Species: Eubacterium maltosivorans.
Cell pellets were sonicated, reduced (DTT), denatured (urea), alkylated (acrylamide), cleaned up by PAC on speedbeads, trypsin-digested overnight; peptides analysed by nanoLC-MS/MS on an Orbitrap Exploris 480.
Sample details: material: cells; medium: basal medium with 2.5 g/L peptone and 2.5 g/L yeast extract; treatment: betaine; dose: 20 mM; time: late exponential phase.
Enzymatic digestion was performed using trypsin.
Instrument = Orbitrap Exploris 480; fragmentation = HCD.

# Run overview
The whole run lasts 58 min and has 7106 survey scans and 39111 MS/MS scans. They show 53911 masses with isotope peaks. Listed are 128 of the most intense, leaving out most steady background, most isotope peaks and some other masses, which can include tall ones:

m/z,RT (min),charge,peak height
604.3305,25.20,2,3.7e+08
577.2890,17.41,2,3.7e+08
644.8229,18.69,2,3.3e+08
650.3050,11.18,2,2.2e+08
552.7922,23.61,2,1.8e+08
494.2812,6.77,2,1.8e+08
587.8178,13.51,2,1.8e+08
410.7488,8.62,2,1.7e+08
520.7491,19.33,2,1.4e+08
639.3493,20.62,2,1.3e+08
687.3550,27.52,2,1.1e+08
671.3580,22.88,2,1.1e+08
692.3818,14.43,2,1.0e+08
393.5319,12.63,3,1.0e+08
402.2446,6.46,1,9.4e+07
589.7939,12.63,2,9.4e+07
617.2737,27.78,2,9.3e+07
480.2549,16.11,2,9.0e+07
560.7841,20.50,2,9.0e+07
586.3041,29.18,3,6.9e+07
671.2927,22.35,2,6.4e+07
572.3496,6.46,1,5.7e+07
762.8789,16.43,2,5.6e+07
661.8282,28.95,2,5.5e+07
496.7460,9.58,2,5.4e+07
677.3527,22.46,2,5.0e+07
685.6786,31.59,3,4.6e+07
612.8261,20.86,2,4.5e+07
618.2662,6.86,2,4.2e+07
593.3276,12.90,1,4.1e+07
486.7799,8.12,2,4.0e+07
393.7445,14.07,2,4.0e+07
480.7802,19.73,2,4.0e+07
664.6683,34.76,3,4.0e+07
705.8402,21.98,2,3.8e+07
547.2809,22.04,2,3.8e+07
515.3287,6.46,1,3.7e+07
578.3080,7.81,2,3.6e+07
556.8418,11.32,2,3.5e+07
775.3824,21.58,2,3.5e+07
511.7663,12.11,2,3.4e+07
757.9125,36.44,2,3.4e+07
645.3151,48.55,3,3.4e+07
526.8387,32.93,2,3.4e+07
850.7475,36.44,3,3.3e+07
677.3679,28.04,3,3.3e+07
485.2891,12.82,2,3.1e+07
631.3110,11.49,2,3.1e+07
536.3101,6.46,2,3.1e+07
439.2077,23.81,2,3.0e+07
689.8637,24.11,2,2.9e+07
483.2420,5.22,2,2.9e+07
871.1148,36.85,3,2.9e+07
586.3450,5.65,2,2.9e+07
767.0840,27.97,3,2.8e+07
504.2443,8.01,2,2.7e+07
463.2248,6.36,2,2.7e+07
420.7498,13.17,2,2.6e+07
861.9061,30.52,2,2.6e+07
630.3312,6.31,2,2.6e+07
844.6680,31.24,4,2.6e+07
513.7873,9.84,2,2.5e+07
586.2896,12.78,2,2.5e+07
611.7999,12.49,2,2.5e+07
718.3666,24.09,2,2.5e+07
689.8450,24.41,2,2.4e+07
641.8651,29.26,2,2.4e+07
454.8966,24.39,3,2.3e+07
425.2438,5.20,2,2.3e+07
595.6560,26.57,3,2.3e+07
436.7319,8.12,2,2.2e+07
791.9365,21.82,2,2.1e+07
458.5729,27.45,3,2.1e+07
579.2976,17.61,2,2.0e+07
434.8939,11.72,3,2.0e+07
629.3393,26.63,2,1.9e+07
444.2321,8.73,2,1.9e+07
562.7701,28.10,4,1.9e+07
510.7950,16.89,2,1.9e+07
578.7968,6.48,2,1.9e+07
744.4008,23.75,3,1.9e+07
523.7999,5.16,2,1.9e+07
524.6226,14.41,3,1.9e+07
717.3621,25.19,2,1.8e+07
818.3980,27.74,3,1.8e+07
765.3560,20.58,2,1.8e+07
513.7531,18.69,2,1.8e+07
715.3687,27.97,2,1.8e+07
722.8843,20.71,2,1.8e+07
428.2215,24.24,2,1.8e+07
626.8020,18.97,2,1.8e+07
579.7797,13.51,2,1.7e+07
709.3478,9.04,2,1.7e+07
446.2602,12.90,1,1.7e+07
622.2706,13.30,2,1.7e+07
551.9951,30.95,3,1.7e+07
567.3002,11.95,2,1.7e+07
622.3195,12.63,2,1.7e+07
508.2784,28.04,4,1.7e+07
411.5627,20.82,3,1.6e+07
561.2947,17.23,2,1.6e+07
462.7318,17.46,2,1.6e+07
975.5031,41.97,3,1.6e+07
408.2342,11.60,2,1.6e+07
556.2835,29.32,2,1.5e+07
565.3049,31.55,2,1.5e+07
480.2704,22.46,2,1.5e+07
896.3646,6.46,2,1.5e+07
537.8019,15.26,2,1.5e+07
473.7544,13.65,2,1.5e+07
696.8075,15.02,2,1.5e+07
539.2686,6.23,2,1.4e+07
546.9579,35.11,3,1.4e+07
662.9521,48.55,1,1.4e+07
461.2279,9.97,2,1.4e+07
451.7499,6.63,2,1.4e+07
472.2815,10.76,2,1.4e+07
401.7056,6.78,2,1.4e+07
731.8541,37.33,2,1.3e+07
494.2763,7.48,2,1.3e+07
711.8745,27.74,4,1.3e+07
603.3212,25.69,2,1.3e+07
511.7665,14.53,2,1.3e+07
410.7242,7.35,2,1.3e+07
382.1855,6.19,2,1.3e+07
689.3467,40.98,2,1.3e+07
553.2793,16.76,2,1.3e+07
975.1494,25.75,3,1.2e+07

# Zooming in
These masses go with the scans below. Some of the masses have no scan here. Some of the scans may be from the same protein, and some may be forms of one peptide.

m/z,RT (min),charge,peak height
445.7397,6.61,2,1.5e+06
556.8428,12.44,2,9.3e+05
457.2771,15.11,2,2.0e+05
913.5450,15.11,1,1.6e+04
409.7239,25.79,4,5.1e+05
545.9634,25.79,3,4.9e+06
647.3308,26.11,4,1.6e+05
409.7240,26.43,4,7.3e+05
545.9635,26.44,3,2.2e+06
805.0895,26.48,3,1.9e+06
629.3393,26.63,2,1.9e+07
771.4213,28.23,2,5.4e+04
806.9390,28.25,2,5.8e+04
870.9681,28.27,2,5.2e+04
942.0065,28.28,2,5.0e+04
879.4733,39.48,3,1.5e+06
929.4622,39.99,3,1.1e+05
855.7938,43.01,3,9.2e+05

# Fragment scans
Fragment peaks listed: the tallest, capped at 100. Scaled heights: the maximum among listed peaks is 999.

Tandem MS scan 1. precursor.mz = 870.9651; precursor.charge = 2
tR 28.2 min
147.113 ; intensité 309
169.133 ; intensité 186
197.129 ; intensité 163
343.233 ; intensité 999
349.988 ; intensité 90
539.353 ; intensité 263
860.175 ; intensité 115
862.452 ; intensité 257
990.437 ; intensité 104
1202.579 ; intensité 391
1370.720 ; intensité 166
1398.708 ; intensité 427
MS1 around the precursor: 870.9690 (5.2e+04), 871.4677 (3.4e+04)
Likeliest peptide: QAAGRFDDEIVPVPVK
ID confidence: probable, 85%
Lower-ranked matches: -
Source protein: Acetyl-CoA acetyltransferase (CPZ25_015195, A0A4V1GMA6)
Ion assignments:
ion	m/z
y1	147.11
y3	343.23
y5	539.35
b9	990.44
b11	1202.58
b13	1398.71
prec-17^2+	862.45
int VP-28	169.13
int VP	197.13

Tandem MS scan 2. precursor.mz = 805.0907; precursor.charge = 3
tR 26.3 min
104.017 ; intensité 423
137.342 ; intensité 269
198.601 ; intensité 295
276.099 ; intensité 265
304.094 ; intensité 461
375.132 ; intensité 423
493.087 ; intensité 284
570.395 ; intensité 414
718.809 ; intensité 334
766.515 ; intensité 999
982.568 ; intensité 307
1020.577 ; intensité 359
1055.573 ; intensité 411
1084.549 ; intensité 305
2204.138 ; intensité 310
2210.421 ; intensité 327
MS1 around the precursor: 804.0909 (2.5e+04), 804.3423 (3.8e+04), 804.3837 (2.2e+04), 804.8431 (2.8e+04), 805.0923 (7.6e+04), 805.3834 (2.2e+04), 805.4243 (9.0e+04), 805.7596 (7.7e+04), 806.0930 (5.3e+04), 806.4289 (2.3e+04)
Likeliest peptide: C(+71.04)EAAQAAGRFDDEIVPVPVKVK
ID confidence: possible, 40%
Lower-ranked matches: -
Source protein: Acetyl-CoA acetyltransferase (CPZ25_015195, A0A4V1GMA6), if the peptide is right
Ion assignments:
ion	m/z
y5	570.40
y7	766.52
y20^2+	1055.57
b2	304.09
b3	375.13
b20^2+	1084.55
a2	276.10

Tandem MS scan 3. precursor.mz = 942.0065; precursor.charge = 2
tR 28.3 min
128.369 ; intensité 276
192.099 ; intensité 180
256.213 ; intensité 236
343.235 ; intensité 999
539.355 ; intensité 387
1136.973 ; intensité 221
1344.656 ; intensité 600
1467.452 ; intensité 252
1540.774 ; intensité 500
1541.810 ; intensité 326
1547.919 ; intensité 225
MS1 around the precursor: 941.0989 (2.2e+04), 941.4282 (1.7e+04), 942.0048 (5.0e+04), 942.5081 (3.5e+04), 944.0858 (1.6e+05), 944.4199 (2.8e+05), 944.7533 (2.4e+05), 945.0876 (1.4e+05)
Compared with scan 1, this peptide measures about 142.08 Da heavier. Shared peaks include scan 1's y3 and y5. Moved by the same mass: that scan's b11 to 1344.66 (b13 here), b13 to 1540.77 (b15 here).
Likeliest peptide: AAQAAGRFDDEIVPVPVK
ID confidence: possible, 60%
Lower-ranked matches: -
Source protein: Acetyl-CoA acetyltransferase (CPZ25_015195, A0A4V1GMA6), if the peptide is right
Ion assignments:
ion	m/z
y3	343.24
y5	539.36
b13	1344.66
b15	1540.77

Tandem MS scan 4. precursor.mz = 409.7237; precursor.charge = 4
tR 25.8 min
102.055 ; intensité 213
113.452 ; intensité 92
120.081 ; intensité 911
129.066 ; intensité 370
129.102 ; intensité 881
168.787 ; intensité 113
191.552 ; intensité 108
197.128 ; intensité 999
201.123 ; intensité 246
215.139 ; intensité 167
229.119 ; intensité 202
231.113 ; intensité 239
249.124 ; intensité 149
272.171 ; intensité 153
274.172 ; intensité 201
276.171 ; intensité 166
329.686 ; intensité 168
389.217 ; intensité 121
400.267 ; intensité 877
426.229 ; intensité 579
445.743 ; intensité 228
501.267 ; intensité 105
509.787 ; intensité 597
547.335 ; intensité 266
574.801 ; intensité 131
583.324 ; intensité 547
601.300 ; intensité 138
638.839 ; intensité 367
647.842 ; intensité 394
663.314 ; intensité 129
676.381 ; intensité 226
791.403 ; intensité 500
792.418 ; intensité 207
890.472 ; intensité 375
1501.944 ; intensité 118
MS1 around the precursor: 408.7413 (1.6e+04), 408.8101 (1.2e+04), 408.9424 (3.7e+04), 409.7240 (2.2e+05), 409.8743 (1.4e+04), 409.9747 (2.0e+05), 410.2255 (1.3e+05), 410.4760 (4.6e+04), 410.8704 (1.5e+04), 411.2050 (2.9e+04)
Likeliest peptide: EIVEFKVDEFPRK
ID confidence: confident, 99%
Lower-ranked matches: -
Source protein: Acetyl-CoA acetyltransferase (CPZ25_015195, A0A4V1GMA6)
Ion assignments:
ion	m/z
y3	400.27
y4	547.34
y4^2+	274.17
y5	676.38
y6	791.40
y7	890.47
y7^2+	445.74
y8^2+	509.79
y9^2+	583.32
y9^3+	389.22
y10^2+	647.84
y1-18	129.10
y5-18^2+	329.69
y10-18^2+	638.84
a1	102.06
a2	215.14
int VE-28	201.12
int VE	229.12
int FK	276.17
immonium F	120.08

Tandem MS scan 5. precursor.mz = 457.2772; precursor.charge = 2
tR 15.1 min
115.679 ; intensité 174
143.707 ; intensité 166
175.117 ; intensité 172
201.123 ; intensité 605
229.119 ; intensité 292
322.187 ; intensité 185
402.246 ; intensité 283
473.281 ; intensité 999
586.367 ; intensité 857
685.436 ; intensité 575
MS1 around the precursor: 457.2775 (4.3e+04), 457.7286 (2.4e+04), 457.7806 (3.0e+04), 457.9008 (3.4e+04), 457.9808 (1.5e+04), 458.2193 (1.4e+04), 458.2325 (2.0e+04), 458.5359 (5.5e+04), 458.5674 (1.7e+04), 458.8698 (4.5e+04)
Likeliest peptide: EVVLAGAVR
ID confidence: confident, 99%
Lower-ranked matches: -
Source protein: Acetyl-CoA acetyltransferase (CPZ25_015195, A0A4V1GMA6)
Ion assignments:
ion	m/z
y1	175.12
y4	402.25
y5	473.28
y6	586.37
y7	685.44
b2	229.12
a2	201.12

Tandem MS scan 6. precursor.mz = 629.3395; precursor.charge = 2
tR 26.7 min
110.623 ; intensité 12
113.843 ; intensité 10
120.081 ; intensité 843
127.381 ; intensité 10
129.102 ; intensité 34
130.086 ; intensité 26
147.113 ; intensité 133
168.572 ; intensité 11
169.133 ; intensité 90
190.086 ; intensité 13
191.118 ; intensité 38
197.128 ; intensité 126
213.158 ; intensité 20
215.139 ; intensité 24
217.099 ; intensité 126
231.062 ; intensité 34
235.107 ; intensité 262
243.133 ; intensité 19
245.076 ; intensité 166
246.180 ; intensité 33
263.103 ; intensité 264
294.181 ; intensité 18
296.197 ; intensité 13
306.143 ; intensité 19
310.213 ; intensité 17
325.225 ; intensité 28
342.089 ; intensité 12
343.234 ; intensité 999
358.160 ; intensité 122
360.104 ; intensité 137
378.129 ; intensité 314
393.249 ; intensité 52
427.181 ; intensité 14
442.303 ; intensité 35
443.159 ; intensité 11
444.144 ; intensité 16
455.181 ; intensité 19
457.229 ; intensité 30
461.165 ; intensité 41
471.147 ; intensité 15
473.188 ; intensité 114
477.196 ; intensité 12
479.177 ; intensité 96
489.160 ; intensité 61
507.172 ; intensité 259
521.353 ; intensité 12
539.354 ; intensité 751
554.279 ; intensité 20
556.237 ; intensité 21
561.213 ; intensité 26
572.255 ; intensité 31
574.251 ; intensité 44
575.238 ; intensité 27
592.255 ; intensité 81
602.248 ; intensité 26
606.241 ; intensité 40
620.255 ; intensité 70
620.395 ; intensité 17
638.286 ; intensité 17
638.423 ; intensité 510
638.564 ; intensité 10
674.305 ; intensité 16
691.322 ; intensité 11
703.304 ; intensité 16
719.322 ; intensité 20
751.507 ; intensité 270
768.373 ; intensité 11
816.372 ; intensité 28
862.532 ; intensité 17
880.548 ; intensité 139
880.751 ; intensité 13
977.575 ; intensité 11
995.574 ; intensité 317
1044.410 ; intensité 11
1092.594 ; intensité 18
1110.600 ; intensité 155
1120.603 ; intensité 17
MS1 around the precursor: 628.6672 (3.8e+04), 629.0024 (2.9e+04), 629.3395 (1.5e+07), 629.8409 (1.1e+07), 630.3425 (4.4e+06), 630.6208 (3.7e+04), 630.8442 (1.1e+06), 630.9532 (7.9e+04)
Against scan 1, the neutral mass is about 483.25 Da lighter. Recurring here: scan 1's y1, y3 and y5. Shifted by that mass: scan 1's b11 to 719.32 (b6 here).
Likeliest peptide: FDDEIVPVPVK
ID confidence: confident, 99%
Lower-ranked matches: -
Source protein: Acetyl-CoA acetyltransferase (CPZ25_015195, A0A4V1GMA6)
Ion assignments:
ion	m/z
y1	147.11
y2	246.18
y3	343.23
y4	442.30
y5	539.35
y6	638.42
y7	751.51
y8	880.55
y9	995.57
y10	1110.60
b2	263.10
b3	378.13
b4	507.17
b5	620.26
b6	719.32
b7	816.37
y1-18	129.10
y1-17	130.09
y3-18	325.23
y8-18	862.53
y10-18	1092.59
b4-18	489.16
b5-18	602.25
a2	235.11
a4	479.18
int VP-28	169.13
int VP	197.13
int IV	213.16
int EI-28	215.14
int DD	231.06
int EI	243.13
int DE	245.08
int PVP	294.18
int VPV	296.20
int IVP	310.21
int DEI	358.16
int DDE	360.10
int VPVP	393.25
int DEIV	457.23
int DDEI	473.19
immonium F	120.08

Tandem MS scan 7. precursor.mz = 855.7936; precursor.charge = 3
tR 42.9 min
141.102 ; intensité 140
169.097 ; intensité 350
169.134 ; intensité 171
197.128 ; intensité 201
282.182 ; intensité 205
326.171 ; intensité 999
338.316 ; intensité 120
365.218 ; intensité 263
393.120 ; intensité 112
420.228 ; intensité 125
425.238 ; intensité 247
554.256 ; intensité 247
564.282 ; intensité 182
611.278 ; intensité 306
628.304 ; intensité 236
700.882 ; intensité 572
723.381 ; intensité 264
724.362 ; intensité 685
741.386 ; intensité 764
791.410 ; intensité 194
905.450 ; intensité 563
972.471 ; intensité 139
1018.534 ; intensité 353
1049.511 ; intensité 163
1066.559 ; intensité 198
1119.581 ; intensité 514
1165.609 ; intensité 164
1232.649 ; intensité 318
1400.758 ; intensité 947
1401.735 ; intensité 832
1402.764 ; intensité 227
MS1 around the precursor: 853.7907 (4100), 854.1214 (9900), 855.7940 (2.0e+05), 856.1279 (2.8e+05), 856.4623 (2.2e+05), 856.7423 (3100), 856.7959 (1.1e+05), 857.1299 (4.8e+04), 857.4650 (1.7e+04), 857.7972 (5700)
Likeliest peptide: QSAVNAGIPVEVPALTLNNLCGSGLK
ID confidence: probable, 90%
Lower-ranked matches: -
Source protein: Acetyl-CoA acetyltransferase (CPZ25_015195, A0A4V1GMA6)
Ion assignments:
ion	m/z
y6	564.28
y8	791.41
y9	905.45
y10	1018.53
y11	1119.58
y12	1232.65
y14	1400.76
y14^2+	700.88
b7	628.30
b8	741.39
b11	1066.56
b12	1165.61
b6-17	554.26
b7-17	611.28
b8-18	723.38
b8-17	724.36
b11-17	1049.51
int PA-28	141.10
int PA	169.10
int PV-28	169.13
int PV	197.13
int PAL	282.18
int PVE	326.17
int PVEV	425.24

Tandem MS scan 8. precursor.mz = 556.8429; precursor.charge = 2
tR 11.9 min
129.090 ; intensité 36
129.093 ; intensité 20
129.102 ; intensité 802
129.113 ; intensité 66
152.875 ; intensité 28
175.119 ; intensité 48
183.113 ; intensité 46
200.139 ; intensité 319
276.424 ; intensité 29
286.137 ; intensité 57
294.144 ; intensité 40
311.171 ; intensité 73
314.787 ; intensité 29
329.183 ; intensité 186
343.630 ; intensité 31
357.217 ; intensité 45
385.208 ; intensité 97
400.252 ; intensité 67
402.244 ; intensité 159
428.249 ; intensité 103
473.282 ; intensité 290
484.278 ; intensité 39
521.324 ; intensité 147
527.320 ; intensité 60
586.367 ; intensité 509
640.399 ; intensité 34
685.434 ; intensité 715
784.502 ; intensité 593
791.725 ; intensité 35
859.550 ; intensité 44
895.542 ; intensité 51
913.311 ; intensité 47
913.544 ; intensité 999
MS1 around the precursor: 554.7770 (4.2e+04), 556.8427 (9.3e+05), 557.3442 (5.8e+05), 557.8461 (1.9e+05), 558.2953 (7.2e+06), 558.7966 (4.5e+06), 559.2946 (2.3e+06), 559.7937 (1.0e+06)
Against scan 5, the neutral mass is about 199.13 Da heavier. Shared peaks include that scan's y1, y4, y5, y6 and y7. Moved by the same mass: scan 5's b2 to 428.25 (b4 here).
Likeliest peptide: AKEVVLAGAVR
ID confidence: confident, 99%
Lower-ranked matches: -
Source protein: Acetyl-CoA acetyltransferase (CPZ25_015195, A0A4V1GMA6)
Ion assignments:
ion	m/z
y1	175.12
y4	402.24
y5	473.28
y6	586.37
y7	685.43
y8	784.50
y9	913.54
y10^2+	521.32
b2	200.14
b3	329.18
b4	428.25
b5	527.32
b6	640.40
y9-18	895.54
b2-17	183.11
b3-18	311.17
a4	400.25
immonium R	129.11

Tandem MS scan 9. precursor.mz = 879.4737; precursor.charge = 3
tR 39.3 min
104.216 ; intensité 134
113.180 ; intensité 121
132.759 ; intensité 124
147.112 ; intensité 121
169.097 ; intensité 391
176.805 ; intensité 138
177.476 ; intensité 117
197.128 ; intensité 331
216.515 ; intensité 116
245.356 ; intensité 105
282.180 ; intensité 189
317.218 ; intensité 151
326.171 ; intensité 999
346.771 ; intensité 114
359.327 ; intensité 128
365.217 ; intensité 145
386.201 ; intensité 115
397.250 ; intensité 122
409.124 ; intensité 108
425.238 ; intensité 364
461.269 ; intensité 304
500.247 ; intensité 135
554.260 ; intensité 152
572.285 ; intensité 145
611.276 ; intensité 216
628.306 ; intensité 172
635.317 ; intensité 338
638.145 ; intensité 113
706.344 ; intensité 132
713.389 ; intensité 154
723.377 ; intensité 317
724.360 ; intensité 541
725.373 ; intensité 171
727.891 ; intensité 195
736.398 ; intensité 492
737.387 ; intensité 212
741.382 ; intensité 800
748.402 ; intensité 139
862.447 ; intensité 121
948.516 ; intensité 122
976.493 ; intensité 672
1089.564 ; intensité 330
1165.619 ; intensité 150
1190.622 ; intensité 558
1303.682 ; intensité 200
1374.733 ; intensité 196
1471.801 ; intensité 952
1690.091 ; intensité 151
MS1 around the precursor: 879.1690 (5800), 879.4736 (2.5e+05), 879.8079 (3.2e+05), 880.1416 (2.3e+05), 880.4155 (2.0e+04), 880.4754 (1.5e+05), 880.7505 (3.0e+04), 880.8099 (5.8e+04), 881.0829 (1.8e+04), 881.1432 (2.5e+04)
Relative to scan 7, this peptide measures about 71.04 Da heavier. Shared peaks include scan 7's b7, b8 and b12. Shifted by that mass: scan 7's y6 to 635.32, y8 to 862.45, y9 to 976.49, y10 to 1089.56, y11 to 1190.62.
Likeliest peptide: QSAVNAGIPVEVPALTLNNLC(+71.04)GSGLK
ID confidence: probable, 90%
Lower-ranked matches: -
Source protein: Acetyl-CoA acetyltransferase (CPZ25_015195, A0A4V1GMA6)
Ion assignments:
ion	m/z
y1	147.11
y3	317.22
y5	461.27
y6	635.32
y7	748.40
y8	862.45
y9	976.49
y10	1089.56
y11	1190.62
y12	1303.68
y13	1374.73
y14	1471.80
y14^2+	736.40
y18^2+	948.52
b4	386.20
b5	500.25
b7	628.31
b8	741.38
b12	1165.62
y14-17^2+	727.89
b6-17	554.26
b7-17	611.28
b8-18	723.38
b8-17	724.36
a8	713.39
int PA	169.10
int PV	197.13
int PAL	282.18
int PVE	326.17
int PVEV	425.24

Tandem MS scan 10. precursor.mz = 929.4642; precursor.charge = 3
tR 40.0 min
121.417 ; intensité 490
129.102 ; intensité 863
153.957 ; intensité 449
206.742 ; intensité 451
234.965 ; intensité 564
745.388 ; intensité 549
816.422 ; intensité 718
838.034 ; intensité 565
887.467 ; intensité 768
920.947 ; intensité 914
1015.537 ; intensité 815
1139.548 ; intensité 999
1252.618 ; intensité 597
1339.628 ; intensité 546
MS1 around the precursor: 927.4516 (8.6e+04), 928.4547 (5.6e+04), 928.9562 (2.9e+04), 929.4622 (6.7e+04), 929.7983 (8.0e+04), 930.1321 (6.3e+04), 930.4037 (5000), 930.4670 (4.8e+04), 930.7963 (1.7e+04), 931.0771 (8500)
Likeliest peptide: AGVKPEDVDEVLM(+15.99)GCVLQAAQGQSVAR
ID confidence: possible, 60%
Lower-ranked matches: -
Source protein: Acetyl-CoA acetyltransferase (CPZ25_015195, A0A4V1GMA6), if the peptide is right
Ion assignments:
ion	m/z
y7	745.39
y8	816.42
y9	887.47
y10	1015.54
b11	1139.55
b12	1252.62

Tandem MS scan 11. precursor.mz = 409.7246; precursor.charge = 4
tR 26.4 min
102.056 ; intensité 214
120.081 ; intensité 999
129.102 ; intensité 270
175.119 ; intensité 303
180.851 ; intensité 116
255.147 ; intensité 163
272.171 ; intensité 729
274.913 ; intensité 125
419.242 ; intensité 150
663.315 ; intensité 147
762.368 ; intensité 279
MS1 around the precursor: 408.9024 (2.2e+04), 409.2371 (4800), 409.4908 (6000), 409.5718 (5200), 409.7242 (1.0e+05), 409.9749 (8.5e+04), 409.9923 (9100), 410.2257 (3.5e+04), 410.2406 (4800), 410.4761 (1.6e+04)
Likeliest peptide: KEIVEFKVDEFPR
ID confidence: probable, 90%
Lower-ranked matches: -
Source protein: Acetyl-CoA acetyltransferase (CPZ25_015195, A0A4V1GMA6)
Ion assignments:
ion	m/z
y1	175.12
y2	272.17
y3	419.24
y5	663.32
y6	762.37
y2-17	255.15
immonium E	102.06
immonium F	120.08

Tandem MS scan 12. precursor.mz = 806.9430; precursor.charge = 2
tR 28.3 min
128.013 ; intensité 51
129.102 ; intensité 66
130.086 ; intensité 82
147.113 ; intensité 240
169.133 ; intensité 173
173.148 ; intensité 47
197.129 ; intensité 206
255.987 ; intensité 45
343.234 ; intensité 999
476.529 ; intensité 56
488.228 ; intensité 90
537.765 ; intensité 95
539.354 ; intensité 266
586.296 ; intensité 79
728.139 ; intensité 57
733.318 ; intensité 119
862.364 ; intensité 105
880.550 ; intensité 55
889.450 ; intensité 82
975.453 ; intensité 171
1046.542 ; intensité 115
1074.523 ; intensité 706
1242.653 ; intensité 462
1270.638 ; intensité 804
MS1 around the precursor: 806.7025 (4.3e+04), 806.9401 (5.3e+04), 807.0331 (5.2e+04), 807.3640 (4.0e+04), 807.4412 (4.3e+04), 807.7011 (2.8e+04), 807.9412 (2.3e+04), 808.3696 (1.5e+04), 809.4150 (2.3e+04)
Compared with scan 1, this peptide measures about 128.04 Da lighter. The two peak together, so the shorter may have broken off the longer in the ion source. The peaks in common include scan 1's y1, y3 and y5. Moved by the same mass: scan 1's b11 to 1074.52 (b10 here), b13 to 1270.64 (b12 here).
Likeliest peptide: AAGRFDDEIVPVPVK
ID confidence: probable, 90%
Lower-ranked matches: -
Source protein: Acetyl-CoA acetyltransferase (CPZ25_015195, A0A4V1GMA6)
Ion assignments:
ion	m/z
y1	147.11
y3	343.23
y5	539.35
y8	880.55
b7	733.32
b8	862.36
b9	975.45
b9^2+	488.23
b10	1074.52
b10^2+	537.77
b11^2+	586.30
b12	1270.64
y1-18	129.10
y1-17	130.09
a12	1242.65
int VP-28	169.13
int VP	197.13

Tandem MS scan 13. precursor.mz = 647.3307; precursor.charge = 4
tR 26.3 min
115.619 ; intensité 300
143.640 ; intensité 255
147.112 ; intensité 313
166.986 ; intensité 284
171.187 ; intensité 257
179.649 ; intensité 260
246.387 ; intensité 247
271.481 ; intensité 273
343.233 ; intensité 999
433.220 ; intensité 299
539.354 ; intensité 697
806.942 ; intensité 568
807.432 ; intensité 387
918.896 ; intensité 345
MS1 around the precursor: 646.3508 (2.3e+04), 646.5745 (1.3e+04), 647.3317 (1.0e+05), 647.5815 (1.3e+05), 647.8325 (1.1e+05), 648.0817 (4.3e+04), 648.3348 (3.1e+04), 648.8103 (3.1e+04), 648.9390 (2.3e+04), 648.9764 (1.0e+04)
Against scan 1, the neutral mass is about 845.38 Da heavier. Shared peaks include that scan's y1, y3 and y5.
Likeliest peptide: SQQKCEAAQAAGRFDDEIVPVPVK
ID confidence: possible, 60%
Lower-ranked matches: -
Source protein: Acetyl-CoA acetyltransferase (CPZ25_015195, A0A4V1GMA6), if the peptide is right
Ion assignments:
ion	m/z
y1	147.11
y3	343.23
y5	539.35
y15^2+	806.94

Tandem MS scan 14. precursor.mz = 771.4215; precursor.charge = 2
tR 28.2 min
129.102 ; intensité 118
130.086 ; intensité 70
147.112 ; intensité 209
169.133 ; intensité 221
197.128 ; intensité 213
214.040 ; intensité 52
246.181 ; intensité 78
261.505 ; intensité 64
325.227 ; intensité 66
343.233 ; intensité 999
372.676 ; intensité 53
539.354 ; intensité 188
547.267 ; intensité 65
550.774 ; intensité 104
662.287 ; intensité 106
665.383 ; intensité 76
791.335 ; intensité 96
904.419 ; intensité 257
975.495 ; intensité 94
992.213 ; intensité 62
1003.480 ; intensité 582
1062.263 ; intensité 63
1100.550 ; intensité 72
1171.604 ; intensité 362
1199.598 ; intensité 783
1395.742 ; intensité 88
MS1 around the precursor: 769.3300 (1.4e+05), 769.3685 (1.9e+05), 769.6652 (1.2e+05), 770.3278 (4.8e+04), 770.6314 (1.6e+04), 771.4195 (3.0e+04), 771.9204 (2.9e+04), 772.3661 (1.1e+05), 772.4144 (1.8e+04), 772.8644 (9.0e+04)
Against scan 12, the neutral mass is about 71.04 Da lighter. The two peak together, so the shorter may have broken off the longer in the ion source. The peaks in common include that scan's y1, y3 and y5. Shifted by that mass, divided by the ion's charge: scan 12's b7 to 662.29 (b6 here), b8 to 791.34 (b7 here), b9 to 904.42 (b8 here), b10 to 1003.48 (b9 here), b11^2+ to 550.77 (b10^2+ here).
Likeliest peptide: AGRFDDEIVPVPVK
ID confidence: confident, 99%
Lower-ranked matches: -
Source protein: Acetyl-CoA acetyltransferase (CPZ25_015195, A0A4V1GMA6)
Ion assignments:
ion	m/z
y1	147.11
y2	246.18
y3	343.23
y5	539.35
b5	547.27
b6	662.29
b7	791.34
b8	904.42
b9	1003.48
b10	1100.55
b10^2+	550.77
b11	1199.60
b13	1395.74
y1-18	129.10
y1-17	130.09
a9	975.50
a11	1171.60
int VP-28	169.13
int VP	197.13

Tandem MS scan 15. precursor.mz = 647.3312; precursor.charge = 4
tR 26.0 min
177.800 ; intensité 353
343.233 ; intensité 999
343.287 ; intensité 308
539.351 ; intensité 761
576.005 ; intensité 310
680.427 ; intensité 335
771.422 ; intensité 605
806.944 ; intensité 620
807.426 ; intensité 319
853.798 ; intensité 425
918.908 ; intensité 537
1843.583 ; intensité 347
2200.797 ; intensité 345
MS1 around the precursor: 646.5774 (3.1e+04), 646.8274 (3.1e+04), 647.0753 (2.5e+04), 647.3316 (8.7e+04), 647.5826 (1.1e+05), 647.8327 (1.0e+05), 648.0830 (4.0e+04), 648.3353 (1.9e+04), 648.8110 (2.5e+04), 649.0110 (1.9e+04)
Likeliest peptide: SQQKCEAAQAAGRFDDEIVPVPVK
ID confidence: possible, 60%
Lower-ranked matches: -
Source protein: Acetyl-CoA acetyltransferase (CPZ25_015195, A0A4V1GMA6), if the peptide is right
Ion assignments:
ion	m/z
y3	343.23
y5	539.35
y14^2+	771.42
y15^2+	806.94

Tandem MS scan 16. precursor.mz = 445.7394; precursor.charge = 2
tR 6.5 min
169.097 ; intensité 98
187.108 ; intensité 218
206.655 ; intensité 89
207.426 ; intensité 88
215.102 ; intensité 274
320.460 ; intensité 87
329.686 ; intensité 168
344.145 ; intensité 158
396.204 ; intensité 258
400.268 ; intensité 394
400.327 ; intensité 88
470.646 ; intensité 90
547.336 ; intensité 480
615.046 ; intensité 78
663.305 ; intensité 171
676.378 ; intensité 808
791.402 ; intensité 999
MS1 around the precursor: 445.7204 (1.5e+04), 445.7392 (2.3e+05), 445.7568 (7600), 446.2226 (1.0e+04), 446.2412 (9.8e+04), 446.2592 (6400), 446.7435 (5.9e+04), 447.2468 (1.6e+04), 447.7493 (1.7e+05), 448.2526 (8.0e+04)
Compared with scan 4, this peptide measures about 745.40 Da lighter. Shared peaks include that scan's y3, y4, y5 and y6.
Likeliest peptide: VDEFPRK
ID confidence: confident, 99%
Lower-ranked matches: -
Source protein: Acetyl-CoA acetyltransferase (CPZ25_015195, A0A4V1GMA6)
Ion assignments:
ion	m/z
y3	400.27
y4	547.34
y5	676.38
y6	791.40
y6^2+	396.20
b2	215.10
b3	344.15
y5-18^2+	329.69
a2	187.11

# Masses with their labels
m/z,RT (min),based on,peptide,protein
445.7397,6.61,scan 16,VDEFPRK,Acetyl-CoA acetyltransferase (A0A4V1GMA6)
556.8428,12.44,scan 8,AKEVVLAGAVR,Acetyl-CoA acetyltransferase (A0A4V1GMA6)
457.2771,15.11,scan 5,EVVLAGAVR,Acetyl-CoA acetyltransferase (A0A4V1GMA6)
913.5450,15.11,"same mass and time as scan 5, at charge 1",EVVLAGAVR,Acetyl-CoA acetyltransferase (A0A4V1GMA6)
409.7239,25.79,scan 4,EIVEFKVDEFPRK,Acetyl-CoA acetyltransferase (A0A4V1GMA6)
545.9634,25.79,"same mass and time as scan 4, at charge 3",EIVEFKVDEFPRK,Acetyl-CoA acetyltransferase (A0A4V1GMA6)
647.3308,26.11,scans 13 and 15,SQQKCEAAQAAGRFDDEIVPVPVK (uncertain),"Acetyl-CoA acetyltransferase (A0A4V1GMA6), if the peptide is right"
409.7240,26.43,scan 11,KEIVEFKVDEFPR,Acetyl-CoA acetyltransferase (A0A4V1GMA6)
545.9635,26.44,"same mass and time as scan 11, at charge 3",KEIVEFKVDEFPR,Acetyl-CoA acetyltransferase (A0A4V1GMA6)
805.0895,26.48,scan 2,C(+71.04)EAAQAAGRFDDEIVPVPVKVK (only a guess),"Acetyl-CoA acetyltransferase (A0A4V1GMA6), if the peptide is right"
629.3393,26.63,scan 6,FDDEIVPVPVK,Acetyl-CoA acetyltransferase (A0A4V1GMA6)
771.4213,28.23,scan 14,AGRFDDEIVPVPVK,Acetyl-CoA acetyltransferase (A0A4V1GMA6)
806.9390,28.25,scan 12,AAGRFDDEIVPVPVK,Acetyl-CoA acetyltransferase (A0A4V1GMA6)
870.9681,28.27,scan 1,QAAGRFDDEIVPVPVK,Acetyl-CoA acetyltransferase (A0A4V1GMA6)
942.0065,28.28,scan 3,AAQAAGRFDDEIVPVPVK (uncertain),"Acetyl-CoA acetyltransferase (A0A4V1GMA6), if the peptide is right"
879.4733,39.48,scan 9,QSAVNAGIPVEVPALTLNNLC(+71.04)GSGLK,Acetyl-CoA acetyltransferase (A0A4V1GMA6)
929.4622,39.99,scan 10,AGVKPEDVDEVLM(+15.99)GCVLQAAQGQSVAR (uncertain),"Acetyl-CoA acetyltransferase (A0A4V1GMA6), if the peptide is right"
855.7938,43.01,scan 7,QSAVNAGIPVEVPALTLNNLCGSGLK,Acetyl-CoA acetyltransferase (A0A4V1GMA6)

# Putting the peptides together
- Scans 1, 4, 5, 6, 7, 8, 9, 11, 12, 14 and 16: 10 peptides of Acetyl-CoA acetyltransferase (CPZ25_015195, A0A4V1GMA6). These scans cover residues 2-12, 69-94, 191-206 and 209-222 of its 393 residues. Scans 2, 3, 10, 13 and 15 may belong here too.